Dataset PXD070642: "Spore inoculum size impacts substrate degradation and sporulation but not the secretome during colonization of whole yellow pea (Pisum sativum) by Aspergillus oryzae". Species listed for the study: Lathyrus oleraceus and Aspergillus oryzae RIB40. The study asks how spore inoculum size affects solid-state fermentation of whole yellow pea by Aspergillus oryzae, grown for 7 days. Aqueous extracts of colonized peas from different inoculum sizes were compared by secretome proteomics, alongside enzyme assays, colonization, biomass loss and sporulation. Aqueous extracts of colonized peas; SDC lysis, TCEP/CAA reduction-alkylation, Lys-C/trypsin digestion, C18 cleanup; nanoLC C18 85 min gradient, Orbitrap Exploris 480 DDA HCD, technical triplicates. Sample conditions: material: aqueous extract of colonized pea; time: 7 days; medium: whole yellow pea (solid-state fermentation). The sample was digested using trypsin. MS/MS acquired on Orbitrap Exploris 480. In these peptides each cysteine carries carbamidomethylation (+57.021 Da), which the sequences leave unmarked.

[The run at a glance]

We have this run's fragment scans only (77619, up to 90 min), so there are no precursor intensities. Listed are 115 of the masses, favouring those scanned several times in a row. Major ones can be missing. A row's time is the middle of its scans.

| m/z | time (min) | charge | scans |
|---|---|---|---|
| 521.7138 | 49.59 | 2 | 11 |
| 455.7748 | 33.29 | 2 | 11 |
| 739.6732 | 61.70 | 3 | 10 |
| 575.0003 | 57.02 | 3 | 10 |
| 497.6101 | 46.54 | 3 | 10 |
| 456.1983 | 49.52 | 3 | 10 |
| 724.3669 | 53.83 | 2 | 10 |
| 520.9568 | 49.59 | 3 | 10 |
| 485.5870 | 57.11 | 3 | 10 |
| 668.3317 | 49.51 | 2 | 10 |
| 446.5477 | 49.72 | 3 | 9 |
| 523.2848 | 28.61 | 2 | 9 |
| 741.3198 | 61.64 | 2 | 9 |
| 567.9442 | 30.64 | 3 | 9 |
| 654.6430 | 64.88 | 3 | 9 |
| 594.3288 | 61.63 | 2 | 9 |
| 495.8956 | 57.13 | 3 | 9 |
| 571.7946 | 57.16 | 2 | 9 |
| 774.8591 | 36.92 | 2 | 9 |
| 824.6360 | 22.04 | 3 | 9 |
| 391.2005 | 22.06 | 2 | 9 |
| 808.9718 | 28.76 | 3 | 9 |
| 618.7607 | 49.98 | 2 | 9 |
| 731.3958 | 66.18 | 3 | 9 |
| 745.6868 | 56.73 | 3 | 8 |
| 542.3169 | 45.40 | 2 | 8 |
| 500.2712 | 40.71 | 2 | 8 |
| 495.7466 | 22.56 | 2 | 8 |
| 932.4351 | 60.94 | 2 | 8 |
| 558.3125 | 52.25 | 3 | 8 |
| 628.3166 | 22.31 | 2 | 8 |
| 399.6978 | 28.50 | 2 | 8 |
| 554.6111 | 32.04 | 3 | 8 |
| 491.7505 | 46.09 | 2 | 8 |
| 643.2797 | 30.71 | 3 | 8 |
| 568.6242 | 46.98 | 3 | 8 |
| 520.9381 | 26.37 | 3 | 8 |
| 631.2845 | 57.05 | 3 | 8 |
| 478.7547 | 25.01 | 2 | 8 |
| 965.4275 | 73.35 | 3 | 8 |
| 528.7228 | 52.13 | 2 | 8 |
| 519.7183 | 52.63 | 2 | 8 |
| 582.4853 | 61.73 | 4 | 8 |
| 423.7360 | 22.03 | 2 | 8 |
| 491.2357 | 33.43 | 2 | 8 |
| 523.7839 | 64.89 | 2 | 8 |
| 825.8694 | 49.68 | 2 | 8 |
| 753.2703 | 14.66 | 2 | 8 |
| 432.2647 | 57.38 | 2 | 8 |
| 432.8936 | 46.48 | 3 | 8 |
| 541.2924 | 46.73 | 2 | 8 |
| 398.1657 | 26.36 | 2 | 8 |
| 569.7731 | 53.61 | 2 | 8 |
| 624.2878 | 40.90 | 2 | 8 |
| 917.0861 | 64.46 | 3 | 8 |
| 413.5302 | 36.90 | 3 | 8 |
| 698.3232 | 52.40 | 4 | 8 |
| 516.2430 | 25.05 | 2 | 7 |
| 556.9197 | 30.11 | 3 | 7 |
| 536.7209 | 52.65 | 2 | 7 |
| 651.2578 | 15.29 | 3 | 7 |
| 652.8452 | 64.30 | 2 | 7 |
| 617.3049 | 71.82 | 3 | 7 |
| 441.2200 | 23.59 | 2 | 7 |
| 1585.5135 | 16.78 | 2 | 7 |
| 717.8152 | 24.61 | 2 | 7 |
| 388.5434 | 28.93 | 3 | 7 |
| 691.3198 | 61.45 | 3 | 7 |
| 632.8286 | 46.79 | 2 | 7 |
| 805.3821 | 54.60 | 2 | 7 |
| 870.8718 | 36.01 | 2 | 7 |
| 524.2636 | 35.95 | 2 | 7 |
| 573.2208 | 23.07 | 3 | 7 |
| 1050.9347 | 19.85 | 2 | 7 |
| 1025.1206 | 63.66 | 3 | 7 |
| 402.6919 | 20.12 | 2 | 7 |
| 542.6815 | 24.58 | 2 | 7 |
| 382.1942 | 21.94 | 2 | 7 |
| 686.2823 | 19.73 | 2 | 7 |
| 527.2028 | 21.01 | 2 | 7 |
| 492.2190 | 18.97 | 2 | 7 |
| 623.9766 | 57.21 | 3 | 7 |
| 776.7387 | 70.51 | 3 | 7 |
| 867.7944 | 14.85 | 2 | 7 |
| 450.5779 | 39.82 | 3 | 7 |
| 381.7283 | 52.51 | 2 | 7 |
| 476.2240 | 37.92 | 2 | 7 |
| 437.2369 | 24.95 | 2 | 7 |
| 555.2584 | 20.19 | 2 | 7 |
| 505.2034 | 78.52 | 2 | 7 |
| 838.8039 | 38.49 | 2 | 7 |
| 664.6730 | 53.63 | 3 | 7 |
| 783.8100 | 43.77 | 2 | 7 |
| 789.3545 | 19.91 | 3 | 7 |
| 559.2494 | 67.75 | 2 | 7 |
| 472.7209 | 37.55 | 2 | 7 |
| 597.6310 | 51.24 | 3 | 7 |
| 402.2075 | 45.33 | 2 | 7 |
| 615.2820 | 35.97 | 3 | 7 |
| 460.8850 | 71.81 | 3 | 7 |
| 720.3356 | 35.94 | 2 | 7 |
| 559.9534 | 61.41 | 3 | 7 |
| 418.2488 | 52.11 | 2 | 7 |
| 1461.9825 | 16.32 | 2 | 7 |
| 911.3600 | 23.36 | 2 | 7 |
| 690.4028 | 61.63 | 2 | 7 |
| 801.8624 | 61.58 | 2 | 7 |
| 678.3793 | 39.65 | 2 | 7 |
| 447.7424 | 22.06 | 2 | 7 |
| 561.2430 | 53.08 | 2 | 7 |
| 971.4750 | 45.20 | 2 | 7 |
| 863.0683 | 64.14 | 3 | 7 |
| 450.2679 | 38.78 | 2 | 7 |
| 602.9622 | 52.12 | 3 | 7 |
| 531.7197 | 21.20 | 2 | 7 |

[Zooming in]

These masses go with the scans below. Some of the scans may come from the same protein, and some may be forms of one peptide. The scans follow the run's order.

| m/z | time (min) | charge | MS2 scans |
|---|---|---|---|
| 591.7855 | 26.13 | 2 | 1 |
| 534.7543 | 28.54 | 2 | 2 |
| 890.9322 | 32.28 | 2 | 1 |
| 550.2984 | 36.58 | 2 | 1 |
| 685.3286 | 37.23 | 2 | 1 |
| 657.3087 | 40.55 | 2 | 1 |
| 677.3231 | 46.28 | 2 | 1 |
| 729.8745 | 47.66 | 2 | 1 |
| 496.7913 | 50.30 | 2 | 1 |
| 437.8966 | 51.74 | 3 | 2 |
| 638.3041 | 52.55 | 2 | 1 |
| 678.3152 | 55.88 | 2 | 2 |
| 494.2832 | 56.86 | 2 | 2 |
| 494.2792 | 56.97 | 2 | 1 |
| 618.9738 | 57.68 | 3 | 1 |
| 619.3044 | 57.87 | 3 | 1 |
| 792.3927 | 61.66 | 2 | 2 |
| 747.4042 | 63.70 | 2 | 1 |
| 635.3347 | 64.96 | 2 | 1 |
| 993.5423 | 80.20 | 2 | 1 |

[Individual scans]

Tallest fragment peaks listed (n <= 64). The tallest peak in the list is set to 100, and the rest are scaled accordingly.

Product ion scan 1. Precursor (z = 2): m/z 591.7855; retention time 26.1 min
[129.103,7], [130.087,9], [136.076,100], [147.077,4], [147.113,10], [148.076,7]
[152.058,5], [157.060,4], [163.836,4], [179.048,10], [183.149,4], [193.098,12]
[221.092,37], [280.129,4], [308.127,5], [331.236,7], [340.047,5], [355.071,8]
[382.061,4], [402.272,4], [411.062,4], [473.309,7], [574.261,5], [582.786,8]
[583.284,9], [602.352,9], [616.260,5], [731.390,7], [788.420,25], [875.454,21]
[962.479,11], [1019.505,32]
Annotation:
ion	m/z
y1	147.113
y3	331.236
y4	402.272
y5	473.309
y6	602.352
y7	731.390
y8	788.420
y9	875.454
y10	962.479
y11	1019.505
b2	221.092
b3	308.127
y1-H2O	129.103
y1-NH3	130.087
a2	193.098
a3	280.129
parent-H2O 2+	582.786
immonium Y	136.076
parent-H2O 2+ M+1	583.284
Peptide candidates:
* YGSSGEEAAALK: 99%
Source protein: DNA, SC011 (AO090011000046, Q2U1F7)

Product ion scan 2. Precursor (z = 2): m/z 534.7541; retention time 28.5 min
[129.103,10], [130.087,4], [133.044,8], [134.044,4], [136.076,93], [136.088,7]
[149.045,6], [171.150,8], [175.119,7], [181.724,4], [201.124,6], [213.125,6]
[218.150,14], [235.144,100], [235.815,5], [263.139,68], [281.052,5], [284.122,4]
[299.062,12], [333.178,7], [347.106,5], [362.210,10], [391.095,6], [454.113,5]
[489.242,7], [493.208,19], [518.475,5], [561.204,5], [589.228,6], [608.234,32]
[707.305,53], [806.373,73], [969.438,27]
Annotation:
ion	m/z
y2	218.150
y3	333.178
y4	493.208
y5	608.234
y6	707.305
y7	806.373
y8	969.438
b2	263.139
b3	362.210
y1-H2O	129.103
y1-NH3	130.087
y2-NH3	201.124
a2	235.144
internal DCD	391.095
immonium C(cam)	133.044
immonium Y	136.076
Peptide candidates:
* VYVVDCDAK: 99%
Source protein: DNA, SC011 (AO090011000046, Q2U1F7)

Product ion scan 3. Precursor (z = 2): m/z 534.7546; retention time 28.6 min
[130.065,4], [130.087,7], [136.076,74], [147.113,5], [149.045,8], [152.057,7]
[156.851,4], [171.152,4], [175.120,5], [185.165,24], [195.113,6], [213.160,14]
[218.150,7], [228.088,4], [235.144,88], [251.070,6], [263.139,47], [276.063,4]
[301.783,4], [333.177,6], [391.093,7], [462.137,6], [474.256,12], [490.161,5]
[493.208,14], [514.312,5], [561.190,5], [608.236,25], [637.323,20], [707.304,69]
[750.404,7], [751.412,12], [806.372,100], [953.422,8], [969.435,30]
Same precursor as scan 2 and at about the same time. Shared peaks include scan 2's b2, y2, y3, y4, y5, y6, y7 and y8.
Annotation:
ion	m/z
y1	147.113
y2	218.150
y3	333.177
y4	493.208
y5	608.236
y6	707.304
y7	806.372
y8	969.435
b2	263.139
y1-NH3	130.087
a2	235.144
internal DC	276.063
internal DCD	391.093
internal VDCD	490.161
immonium Y	136.076
Peptide candidates:
* VYVVDCDAK: 99%
Source protein: DNA, SC011 (AO090011000046, Q2U1F7)

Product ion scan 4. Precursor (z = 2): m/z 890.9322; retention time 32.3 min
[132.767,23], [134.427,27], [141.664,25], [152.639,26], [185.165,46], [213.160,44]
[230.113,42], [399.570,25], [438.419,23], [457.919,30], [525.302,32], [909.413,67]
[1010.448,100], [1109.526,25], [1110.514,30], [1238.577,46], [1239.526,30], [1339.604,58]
Annotation:
ion	m/z
y8	909.413
y9	1010.448
y10	1109.526
y11	1238.577
y12	1339.604
b2	213.160
b5-H2O	525.302
a2	185.165
internal TQ	230.113
Peptide candidates:
* VLTQTEVTGDQDM(+15.99)TVK: 90%
Source protein: DNA, SC010 (AO090010000100, Q2TXL2)

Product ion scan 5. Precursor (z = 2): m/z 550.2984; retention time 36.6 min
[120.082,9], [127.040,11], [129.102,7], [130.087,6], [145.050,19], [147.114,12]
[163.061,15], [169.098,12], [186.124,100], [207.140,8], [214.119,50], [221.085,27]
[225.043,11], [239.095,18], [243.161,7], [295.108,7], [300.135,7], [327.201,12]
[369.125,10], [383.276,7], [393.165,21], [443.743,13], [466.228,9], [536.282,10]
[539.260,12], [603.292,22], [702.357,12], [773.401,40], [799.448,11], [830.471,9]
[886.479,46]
Annotation:
ion	m/z
y1	147.114
y4	466.228
y5	603.292
y6	702.357
y7	773.401
y8	886.479
y8 2+	443.743
b2	214.119
b3	327.201
y1-H2O	129.102
y1-NH3	130.087
a2	186.124
immonium F	120.082
Peptide candidates:
* NVIAVHDFGK: 99%
Source protein: DNA, SC011 (AO090011000046, Q2U1F7)

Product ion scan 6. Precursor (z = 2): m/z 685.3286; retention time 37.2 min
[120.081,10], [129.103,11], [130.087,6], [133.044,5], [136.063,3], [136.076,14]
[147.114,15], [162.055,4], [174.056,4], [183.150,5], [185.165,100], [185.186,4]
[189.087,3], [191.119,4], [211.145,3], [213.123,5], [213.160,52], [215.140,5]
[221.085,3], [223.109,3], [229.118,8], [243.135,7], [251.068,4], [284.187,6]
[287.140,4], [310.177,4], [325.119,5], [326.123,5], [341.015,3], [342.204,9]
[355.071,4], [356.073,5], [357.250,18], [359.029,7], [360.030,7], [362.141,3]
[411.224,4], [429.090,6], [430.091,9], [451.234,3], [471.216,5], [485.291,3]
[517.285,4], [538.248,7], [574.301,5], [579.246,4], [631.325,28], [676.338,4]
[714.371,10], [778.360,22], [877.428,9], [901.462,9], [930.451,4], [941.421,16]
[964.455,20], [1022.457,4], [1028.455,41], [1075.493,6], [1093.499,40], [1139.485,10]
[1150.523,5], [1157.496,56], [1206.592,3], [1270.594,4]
Annotation:
ion	m/z
y1	147.114
y3	357.250
y4	517.285
y5	574.301
y6	631.325
y7	778.360
y8	941.421
y8 2+	471.216
y9	1028.455
y10	1157.496
y10 2+	579.246
y11	1270.594
b2	213.160
b3	342.204
y1-H2O	129.103
y1-NH3	130.087
y8-CH4SO	877.428
y9-CH4SO	964.455
y10-CH4SO	1093.499
y10-H2O	1139.485
y11-CH4SO	1206.592
b4-H2O	411.224
a2	185.165
internal PL-CO	183.150
internal PL	211.145
internal IE-CO	215.140
internal IE	243.135
immonium C(cam)	133.044
immonium Y	136.076
Peptide candidates:
* VIESYM(+15.99)GGCPLK: 99%
Source protein: DNA, SC010 (AO090010000387, Q2TWW4)

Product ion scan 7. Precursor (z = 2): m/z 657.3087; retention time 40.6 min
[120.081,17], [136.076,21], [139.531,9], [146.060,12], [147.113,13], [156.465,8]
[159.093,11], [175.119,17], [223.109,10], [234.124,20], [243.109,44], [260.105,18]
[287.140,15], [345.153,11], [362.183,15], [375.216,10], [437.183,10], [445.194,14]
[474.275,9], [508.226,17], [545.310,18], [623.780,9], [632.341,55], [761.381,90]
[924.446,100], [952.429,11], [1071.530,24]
Annotation:
ion	m/z
y1	175.119
y4	474.275
y5	545.310
y6	632.341
y7	761.381
y8	924.446
y9	1071.530
b3	243.109
immonium F	120.081
immonium Y	136.076
Peptide candidates:
* AGNFYESAEAVR: 99%
Source protein: DNA, SC026 (AO090026000055, Q2UFW2)

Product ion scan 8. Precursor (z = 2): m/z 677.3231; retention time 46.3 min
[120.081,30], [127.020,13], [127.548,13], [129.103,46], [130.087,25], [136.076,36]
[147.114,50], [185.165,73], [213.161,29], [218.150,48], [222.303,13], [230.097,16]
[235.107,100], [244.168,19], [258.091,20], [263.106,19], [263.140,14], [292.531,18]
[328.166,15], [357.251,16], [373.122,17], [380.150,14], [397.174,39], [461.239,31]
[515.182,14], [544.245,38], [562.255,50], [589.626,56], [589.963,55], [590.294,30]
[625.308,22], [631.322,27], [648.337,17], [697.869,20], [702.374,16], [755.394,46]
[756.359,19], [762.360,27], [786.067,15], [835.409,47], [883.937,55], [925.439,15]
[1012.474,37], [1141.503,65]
Relative to scan 6, the neutral mass is about 16.01 Da lighter. Shared peaks include that scan's b2, y1, y3 and y6. Moved by the same mass: scan 6's y7 to 762.360, y10 to 1141.503.
Annotation:
ion	m/z
y1	147.114
y3	357.251
y6	631.322
y7	762.360
y8	925.439
y9	1012.474
y10	1141.503
b2	213.161
y1-H2O	129.103
y1-NH3	130.087
y10-H2O 2+	562.255
a2	185.165
internal ESY	380.150
immonium Y	136.076
Peptide candidates:
* VIESYMGGCPLK: 90%
Source protein: DNA, SC010 (AO090010000387, Q2TWW4)

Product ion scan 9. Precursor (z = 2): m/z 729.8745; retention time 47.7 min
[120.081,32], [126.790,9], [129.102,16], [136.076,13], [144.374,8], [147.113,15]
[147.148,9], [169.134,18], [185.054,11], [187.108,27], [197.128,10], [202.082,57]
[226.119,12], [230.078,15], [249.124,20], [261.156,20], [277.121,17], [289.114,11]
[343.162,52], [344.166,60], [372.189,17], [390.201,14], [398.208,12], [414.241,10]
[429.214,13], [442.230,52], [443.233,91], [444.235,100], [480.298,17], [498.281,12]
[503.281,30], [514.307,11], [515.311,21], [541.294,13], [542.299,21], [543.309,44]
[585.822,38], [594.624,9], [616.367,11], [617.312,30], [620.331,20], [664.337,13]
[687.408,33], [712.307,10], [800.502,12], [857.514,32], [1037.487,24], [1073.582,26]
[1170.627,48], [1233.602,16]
Annotation:
ion	m/z
y1	147.113
y2	261.156
y3	390.201
y4	503.281
y5	616.367
y6	687.408
y8	857.514
y10	1073.582
y11	1170.627
y11 2+	585.822
b2	202.082
b3	289.114
y1-H2O	129.102
y3-H2O	372.189
y12-H2O 2+	620.331
b2-NH3	185.054
Peptide candidates:
* SNSPSEGIAIIENK: 99%
Source protein: DNA, SC010 (AO090010000100, Q2TXL2)

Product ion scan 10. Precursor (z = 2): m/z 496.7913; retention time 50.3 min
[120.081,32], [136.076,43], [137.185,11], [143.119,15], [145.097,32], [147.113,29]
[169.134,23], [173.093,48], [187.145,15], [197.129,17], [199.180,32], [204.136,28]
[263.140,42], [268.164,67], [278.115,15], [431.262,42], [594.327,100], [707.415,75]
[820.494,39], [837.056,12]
Annotation:
ion	m/z
y1	147.113
y2	204.136
y5	431.262
y6	594.327
y7	707.415
y8	820.494
b2	173.093
b3-H2O	268.164
a2	145.097
internal YGG	278.115
immonium Y	136.076
Peptide candidates:
* ATLLYGGLGK: 99%
Source protein: aldehyde dehydrogenase (NAD(+)) (AO090103000021, Q2TZ15)

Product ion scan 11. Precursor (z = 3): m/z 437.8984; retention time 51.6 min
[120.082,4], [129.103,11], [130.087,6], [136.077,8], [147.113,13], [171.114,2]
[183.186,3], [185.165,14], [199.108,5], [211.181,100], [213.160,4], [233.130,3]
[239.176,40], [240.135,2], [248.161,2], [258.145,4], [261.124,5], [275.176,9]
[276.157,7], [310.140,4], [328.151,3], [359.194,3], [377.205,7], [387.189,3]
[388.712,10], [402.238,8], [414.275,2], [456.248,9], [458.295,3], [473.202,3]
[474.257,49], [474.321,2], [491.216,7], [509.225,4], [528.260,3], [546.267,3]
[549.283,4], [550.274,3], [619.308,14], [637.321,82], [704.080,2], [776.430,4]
Annotation: no ion series assigned
Peptide candidates: no reliable match

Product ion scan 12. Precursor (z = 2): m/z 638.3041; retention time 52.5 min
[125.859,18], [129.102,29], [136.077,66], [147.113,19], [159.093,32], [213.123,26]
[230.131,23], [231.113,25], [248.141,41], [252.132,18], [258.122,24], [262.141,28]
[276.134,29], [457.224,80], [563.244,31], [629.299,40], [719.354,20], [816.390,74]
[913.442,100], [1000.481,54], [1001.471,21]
Annotation:
ion	m/z
y1	147.113
y2	262.141
y4	563.244
y7	816.390
y8	913.442
y8 2+	457.224
y9	1000.481
b2	276.134
y1-H2O	129.102
b2-H2O	258.122
a2	248.141
parent-H2O 2+	629.299
internal PPG	252.132
immonium W	159.093
Peptide candidates:
* QFSPPGVWDDK: 99%
Source protein: DNA, SC011 (AO090011000046, Q2U1F7)

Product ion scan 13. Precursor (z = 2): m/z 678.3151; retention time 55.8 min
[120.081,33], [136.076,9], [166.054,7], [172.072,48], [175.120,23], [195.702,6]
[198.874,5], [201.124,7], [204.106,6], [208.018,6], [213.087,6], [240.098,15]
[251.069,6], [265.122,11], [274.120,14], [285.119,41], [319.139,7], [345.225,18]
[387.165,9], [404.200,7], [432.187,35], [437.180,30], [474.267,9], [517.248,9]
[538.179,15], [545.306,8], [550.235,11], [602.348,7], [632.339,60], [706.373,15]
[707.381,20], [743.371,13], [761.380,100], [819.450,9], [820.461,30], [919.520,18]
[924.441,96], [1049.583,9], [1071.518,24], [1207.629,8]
Compared with scan 7, the neutral mass is about 42.01 Da heavier. Recurring here: scan 7's y1, y4, y5, y6, y7, y8 and y9. Shifted by that mass: that scan's b3 to 285.119.
Annotation:
ion	m/z
y1	175.120
y3	345.225
y4	474.267
y5	545.306
y6	632.339
y7	761.380
y8	924.441
y9	1071.518
b3	285.119
b4	432.187
y7-H2O	743.371
internal GN	172.072
internal GNF	319.139
immonium F	120.081
immonium Y	136.076
Peptide candidates:
* (+42.01)-AGNFYESAEAVR: 99%
Source protein: DNA, SC026 (AO090026000055, Q2UFW2)

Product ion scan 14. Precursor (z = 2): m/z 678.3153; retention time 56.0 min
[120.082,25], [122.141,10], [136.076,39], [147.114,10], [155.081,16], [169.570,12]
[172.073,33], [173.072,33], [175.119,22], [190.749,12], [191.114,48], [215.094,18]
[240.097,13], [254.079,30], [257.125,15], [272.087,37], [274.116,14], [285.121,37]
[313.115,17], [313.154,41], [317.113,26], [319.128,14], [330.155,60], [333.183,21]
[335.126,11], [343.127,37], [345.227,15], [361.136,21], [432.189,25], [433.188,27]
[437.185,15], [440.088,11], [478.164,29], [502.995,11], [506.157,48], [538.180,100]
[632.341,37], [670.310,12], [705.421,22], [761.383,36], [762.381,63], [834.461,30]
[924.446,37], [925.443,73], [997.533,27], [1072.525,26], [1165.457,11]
The same precursor as scan 13 and at about the same time. The peaks in common include scan 13's b3, b4, y1, y3, y6, y7 and y8.
Annotation:
ion	m/z
y1	175.119
y3	345.227
y6	632.341
y7	761.383
y8	924.446
b3	285.121
b4	432.189
a3	257.125
immonium F	120.082
immonium Y	136.076
Peptide candidates:
* (+42.01)-AGNFYESAEAVR: 99%
Source protein: DNA, SC026 (AO090026000055, Q2UFW2)

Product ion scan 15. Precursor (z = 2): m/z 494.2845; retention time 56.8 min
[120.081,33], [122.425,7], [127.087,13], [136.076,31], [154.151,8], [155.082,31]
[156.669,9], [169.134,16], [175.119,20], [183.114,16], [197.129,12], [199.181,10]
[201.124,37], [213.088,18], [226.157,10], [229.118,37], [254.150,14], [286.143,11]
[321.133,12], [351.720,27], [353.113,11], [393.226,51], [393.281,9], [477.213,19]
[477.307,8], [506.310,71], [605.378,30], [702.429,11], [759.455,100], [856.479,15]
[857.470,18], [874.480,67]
Annotation:
ion	m/z
y1	175.119
y3	393.226
y4	506.310
y5	605.378
y6	702.429
y6 2+	351.720
y7	759.455
y8	874.480
b2	229.118
b3	286.143
a2	201.124
internal GP-CO	127.087
internal GP	155.082
internal PV-CO	169.134
internal PV	197.129
internal GPV	254.150
immonium F	120.081
Peptide candidates:
* LDGPVLFAR: 99%
Source protein: DNA, SC026 (AO090026000055, Q2UFW2)

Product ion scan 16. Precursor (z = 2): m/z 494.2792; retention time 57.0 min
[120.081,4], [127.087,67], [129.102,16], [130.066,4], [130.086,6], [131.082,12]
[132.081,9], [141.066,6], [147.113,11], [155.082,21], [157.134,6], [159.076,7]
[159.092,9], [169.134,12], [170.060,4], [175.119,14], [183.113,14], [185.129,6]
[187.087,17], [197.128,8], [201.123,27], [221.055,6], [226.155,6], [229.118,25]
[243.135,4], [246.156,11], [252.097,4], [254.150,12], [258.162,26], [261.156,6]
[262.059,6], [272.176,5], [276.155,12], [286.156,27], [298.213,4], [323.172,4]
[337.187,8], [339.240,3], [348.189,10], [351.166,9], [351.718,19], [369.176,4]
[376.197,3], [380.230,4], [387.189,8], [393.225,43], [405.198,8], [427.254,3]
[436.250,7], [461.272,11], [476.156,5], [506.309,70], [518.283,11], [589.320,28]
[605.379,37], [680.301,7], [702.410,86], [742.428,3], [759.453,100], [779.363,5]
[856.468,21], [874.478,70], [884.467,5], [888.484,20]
Same precursor as scan 15 and at about the same time. Recurring here: scan 15's b2, y1, y3, y4, y5, y6 2+, y7 and y8.
Annotation:
ion	m/z
y1	175.119
y2	246.156
y3	393.225
y4	506.309
y5	605.379
y6 2+	351.718
y7	759.453
y7 2+	380.230
y8	874.478
b2	229.118
y3-NH3	376.197
y8-H2O	856.468
a2	201.123
internal GP-CO	127.087
internal GP	155.082
internal PV-CO	169.134
internal PV	197.128
internal GPV	254.150
internal DGPV	369.176
immonium F	120.081
Peptide candidates:
* LDGPVLFAR: 90%
Source protein: DNA, SC026 (AO090026000055, Q2UFW2)

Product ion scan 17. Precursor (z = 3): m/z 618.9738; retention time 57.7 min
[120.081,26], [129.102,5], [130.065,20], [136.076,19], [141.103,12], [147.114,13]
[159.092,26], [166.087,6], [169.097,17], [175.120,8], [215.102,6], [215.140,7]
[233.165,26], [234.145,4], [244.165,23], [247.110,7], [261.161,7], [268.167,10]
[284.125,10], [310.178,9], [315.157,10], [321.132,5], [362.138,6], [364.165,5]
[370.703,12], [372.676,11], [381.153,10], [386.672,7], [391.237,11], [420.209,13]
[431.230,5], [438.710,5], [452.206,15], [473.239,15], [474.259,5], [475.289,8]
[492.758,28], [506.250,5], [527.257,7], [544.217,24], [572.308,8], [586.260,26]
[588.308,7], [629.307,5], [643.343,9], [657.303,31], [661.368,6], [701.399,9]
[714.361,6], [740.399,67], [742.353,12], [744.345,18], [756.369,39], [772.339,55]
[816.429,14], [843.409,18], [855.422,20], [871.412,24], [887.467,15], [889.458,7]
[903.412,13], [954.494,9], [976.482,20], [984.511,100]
Annotation:
ion	m/z
y1	175.120
y4	474.259
y5	588.308
y6	701.399
y7	816.429
y8	887.467
y9	984.511
y9 2+	492.758
b5	586.260
b6	772.339
b6 2+	386.672
b7	871.412
a6	744.345
a7	843.409
internal VPA	268.167
internal PAD	284.125
immonium W	159.092
Peptide candidates:
* DREGQWVPADINLGER: 99%
Source protein: DNA, SC026 (AO090026000055, Q2UFW2)
Probable co-eluting peptide: DQHYIVM(+15.99)VDPAVYYK/3 at m/z 619.63, with y1 147.114, y2 310.178, b3 381.153, y3 473.239, b4 544.217, y4 572.308, y5 643.343, b5 657.303, y6 740.399, b6 756.369, y7 855.422, b7 903.412, y8 954.494

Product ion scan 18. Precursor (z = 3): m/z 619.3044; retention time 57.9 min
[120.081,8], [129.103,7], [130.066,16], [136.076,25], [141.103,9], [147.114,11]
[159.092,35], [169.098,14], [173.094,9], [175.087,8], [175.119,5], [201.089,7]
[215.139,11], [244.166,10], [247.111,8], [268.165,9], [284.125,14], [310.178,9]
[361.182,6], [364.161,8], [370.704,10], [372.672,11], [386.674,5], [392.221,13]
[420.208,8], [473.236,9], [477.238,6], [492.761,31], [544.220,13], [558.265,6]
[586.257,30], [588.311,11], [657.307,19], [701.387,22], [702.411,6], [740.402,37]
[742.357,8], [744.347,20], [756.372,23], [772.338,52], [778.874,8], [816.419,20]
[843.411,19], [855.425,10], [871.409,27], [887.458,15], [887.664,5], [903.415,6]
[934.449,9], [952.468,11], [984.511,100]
Annotation:
ion	m/z
y1	175.119
y3	361.182
y5	588.311
y6	701.387
y7	816.419
y8	887.458
y9	984.511
y9 2+	492.761
b3 2+	201.089
b5	586.257
b6	772.338
b6 2+	386.674
b7	871.409
a5	558.265
a6	744.347
a7	843.411
internal PA-CO	141.103
internal PA	169.098
internal VPA	268.165
internal PAD	284.125
immonium W	159.092
Peptide candidates:
* DREGQWVPADINLGER as its M+1 isotope: 99%
Source protein: DNA, SC026 (AO090026000055, Q2UFW2)

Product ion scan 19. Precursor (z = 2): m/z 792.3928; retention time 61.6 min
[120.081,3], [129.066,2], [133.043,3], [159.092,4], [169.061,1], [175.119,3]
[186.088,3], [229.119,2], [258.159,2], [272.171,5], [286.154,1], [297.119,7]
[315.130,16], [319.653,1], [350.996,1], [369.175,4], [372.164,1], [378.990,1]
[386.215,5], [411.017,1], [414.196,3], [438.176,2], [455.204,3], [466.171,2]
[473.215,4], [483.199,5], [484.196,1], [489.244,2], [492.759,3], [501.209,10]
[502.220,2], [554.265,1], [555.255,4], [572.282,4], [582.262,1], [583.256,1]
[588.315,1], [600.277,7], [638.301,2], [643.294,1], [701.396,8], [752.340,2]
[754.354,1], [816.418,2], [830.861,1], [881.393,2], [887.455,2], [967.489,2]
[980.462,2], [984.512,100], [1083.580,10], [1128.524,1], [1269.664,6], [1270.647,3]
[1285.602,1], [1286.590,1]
Relative to scan 17, this peptide measures about 271.13 Da lighter. Shared peaks include scan 17's y1, y5, y6, y7, y8, y9 and y9 2+. Shifted by that mass: that scan's b5 to 315.130 (b3 here), b6 to 501.209 (b4 here), b7 to 600.277 (b5 here).
Annotation:
ion	m/z
y1	175.119
y5	588.315
y6	701.396
y7	816.418
y8	887.455
y9	984.512
y9 2+	492.759
y10	1083.580
y11	1269.664
b3	315.130
b4	501.209
b5	600.277
y2-H2O	286.154
y9-NH3	967.489
b2-H2O	169.061
b3-H2O	297.119
b4-H2O	483.199
b5-H2O	582.262
b5-NH3	583.256
a4	473.215
a5	572.282
internal GQ	186.088
internal DI	229.119
internal GQW	372.164
internal ADIN	414.196
immonium W	159.092
Peptide candidates:
* EGQWVPADINLGER: 99%
Source protein: DNA, SC026 (AO090026000055, Q2UFW2)

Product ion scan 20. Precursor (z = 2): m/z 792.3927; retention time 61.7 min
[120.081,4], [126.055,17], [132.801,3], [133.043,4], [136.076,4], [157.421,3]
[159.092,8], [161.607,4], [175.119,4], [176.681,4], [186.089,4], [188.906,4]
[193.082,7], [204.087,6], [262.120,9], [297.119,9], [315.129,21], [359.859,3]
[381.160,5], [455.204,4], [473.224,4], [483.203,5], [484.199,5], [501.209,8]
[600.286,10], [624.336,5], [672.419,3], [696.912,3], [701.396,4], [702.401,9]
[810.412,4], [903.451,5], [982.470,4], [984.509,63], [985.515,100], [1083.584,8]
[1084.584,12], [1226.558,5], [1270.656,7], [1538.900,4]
The same precursor as scan 19 and at about the same time. The peaks in common include scan 19's b3, b4, b5, y1, y6, y9 and y10.
Annotation:
ion	m/z
y1	175.119
y6	701.396
y9	984.509
y10	1083.584
b3	315.129
b4	501.209
b5	600.286
b3-H2O	297.119
b4-H2O	483.203
internal PADINL	624.336
immonium W	159.092
Peptide candidates:
* EGQWVPADINLGER: 90%
Source protein: DNA, SC026 (AO090026000055, Q2UFW2)

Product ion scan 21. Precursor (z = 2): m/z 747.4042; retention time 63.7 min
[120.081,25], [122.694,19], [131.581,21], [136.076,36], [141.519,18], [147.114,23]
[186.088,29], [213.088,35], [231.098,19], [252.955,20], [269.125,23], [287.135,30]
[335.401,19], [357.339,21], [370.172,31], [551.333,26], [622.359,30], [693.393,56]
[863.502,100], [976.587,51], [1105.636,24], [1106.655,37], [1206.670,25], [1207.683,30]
Annotation:
ion	m/z
y1	147.114
y6	622.359
y7	693.393
y9	863.502
y10	976.587
y11	1105.636
y12	1206.670
b2	186.088
b3	287.135
b3-H2O	269.125
b4-H2O	370.172
internal TE-H2O	213.088
internal TE	231.098
immonium F	120.081
y12 M+1	1207.683
Peptide candidates:
* ANTTELGLAAGVFTK as its M+1 isotope: 99%
Source protein: aldehyde dehydrogenase (NAD(+)) (AO090103000021, Q2TZ15)

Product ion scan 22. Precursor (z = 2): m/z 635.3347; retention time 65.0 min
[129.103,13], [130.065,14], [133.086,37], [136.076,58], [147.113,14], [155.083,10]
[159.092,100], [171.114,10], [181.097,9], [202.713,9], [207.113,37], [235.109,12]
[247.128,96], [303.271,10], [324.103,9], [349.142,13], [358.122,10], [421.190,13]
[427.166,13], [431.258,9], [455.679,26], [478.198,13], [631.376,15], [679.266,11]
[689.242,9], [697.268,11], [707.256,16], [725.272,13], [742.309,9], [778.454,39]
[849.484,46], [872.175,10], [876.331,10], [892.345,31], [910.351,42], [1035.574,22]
Annotation:
ion	m/z
y1	147.113
y4	431.258
y6	631.376
y7	778.454
y8	849.484
y9	1035.574
b2	235.109
b3	421.190
y1-H2O	129.103
a2	207.113
immonium Y	136.076
immonium W	159.092
Peptide candidates:
* AYWAFTVQGVK: 99%
Source protein: DNA, SC011 (AO090011000046, Q2U1F7)

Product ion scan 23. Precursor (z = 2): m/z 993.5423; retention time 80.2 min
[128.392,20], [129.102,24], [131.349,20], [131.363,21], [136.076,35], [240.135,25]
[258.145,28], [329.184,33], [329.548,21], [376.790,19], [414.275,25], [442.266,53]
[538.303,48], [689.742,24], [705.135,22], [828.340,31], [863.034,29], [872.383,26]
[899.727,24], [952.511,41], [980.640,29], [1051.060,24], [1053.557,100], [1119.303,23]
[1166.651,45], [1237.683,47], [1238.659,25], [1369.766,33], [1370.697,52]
Annotation: no ion series assigned
Peptide candidates: no reliable match

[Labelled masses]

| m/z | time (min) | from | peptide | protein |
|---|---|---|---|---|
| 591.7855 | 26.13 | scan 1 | YGSSGEEAAALK | DNA, SC011 (Q2U1F7) |
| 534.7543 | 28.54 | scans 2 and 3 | VYVVDCDAK | DNA, SC011 (Q2U1F7) |
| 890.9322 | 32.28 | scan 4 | VLTQTEVTGDQDM(+15.99)TVK | DNA, SC010 (Q2TXL2) |
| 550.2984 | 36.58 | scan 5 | NVIAVHDFGK | DNA, SC011 (Q2U1F7) |
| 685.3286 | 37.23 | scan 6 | VIESYM(+15.99)GGCPLK | DNA, SC010 (Q2TWW4) |
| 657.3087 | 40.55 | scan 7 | AGNFYESAEAVR | DNA, SC026 (Q2UFW2) |
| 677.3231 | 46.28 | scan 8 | VIESYMGGCPLK | DNA, SC010 (Q2TWW4) |
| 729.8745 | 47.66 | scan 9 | SNSPSEGIAIIENK | DNA, SC010 (Q2TXL2) |
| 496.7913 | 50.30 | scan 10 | ATLLYGGLGK | aldehyde dehydrogenase (NAD(+)) (Q2TZ15) |
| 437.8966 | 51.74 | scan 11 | unassigned | - |
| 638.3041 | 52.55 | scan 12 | QFSPPGVWDDK | DNA, SC011 (Q2U1F7) |
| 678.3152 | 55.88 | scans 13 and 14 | (+42.01)-AGNFYESAEAVR | DNA, SC026 (Q2UFW2) |
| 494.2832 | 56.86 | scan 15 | LDGPVLFAR | DNA, SC026 (Q2UFW2) |
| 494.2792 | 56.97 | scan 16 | LDGPVLFAR | DNA, SC026 (Q2UFW2) |
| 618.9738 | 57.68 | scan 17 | DREGQWVPADINLGER | DNA, SC026 (Q2UFW2) |
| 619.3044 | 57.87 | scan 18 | DREGQWVPADINLGER as its M+1 isotope | DNA, SC026 (Q2UFW2) |
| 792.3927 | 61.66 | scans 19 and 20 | EGQWVPADINLGER | DNA, SC026 (Q2UFW2) |
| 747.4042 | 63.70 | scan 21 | ANTTELGLAAGVFTK as its M+1 isotope | aldehyde dehydrogenase (NAD(+)) (Q2TZ15) |
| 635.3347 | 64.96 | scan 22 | AYWAFTVQGVK | DNA, SC011 (Q2U1F7) |
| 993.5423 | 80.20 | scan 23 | unassigned | - |

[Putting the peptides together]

- Scans 1, 2, 3, 5, 12 and 22: 5 peptides of DNA, SC011 (AO090011000046, Q2U1F7). These scans cover residues 1637-1659, 1689-1699, 1702-1710 and 1766-1775 of its 1783 residues.
- Scans 4 and 9: 2 peptides of DNA, SC010 (AO090010000100, Q2TXL2). These scans cover residues 163-176 and 252-267 of its 271 residues.
- Scans 7, 13, 14, 15, 16, 17, 18, 19 and 20: 4 peptides of DNA, SC026 (AO090026000055, Q2UFW2). These scans cover residues 2-22 and 81-96 of its 121 residues.
- Scans 10 and 21: 2 peptides of aldehyde dehydrogenase (NAD(+)) (AO090103000021, Q2TZ15). These scans cover residues 352-361 and 413-427 of its 499 residues.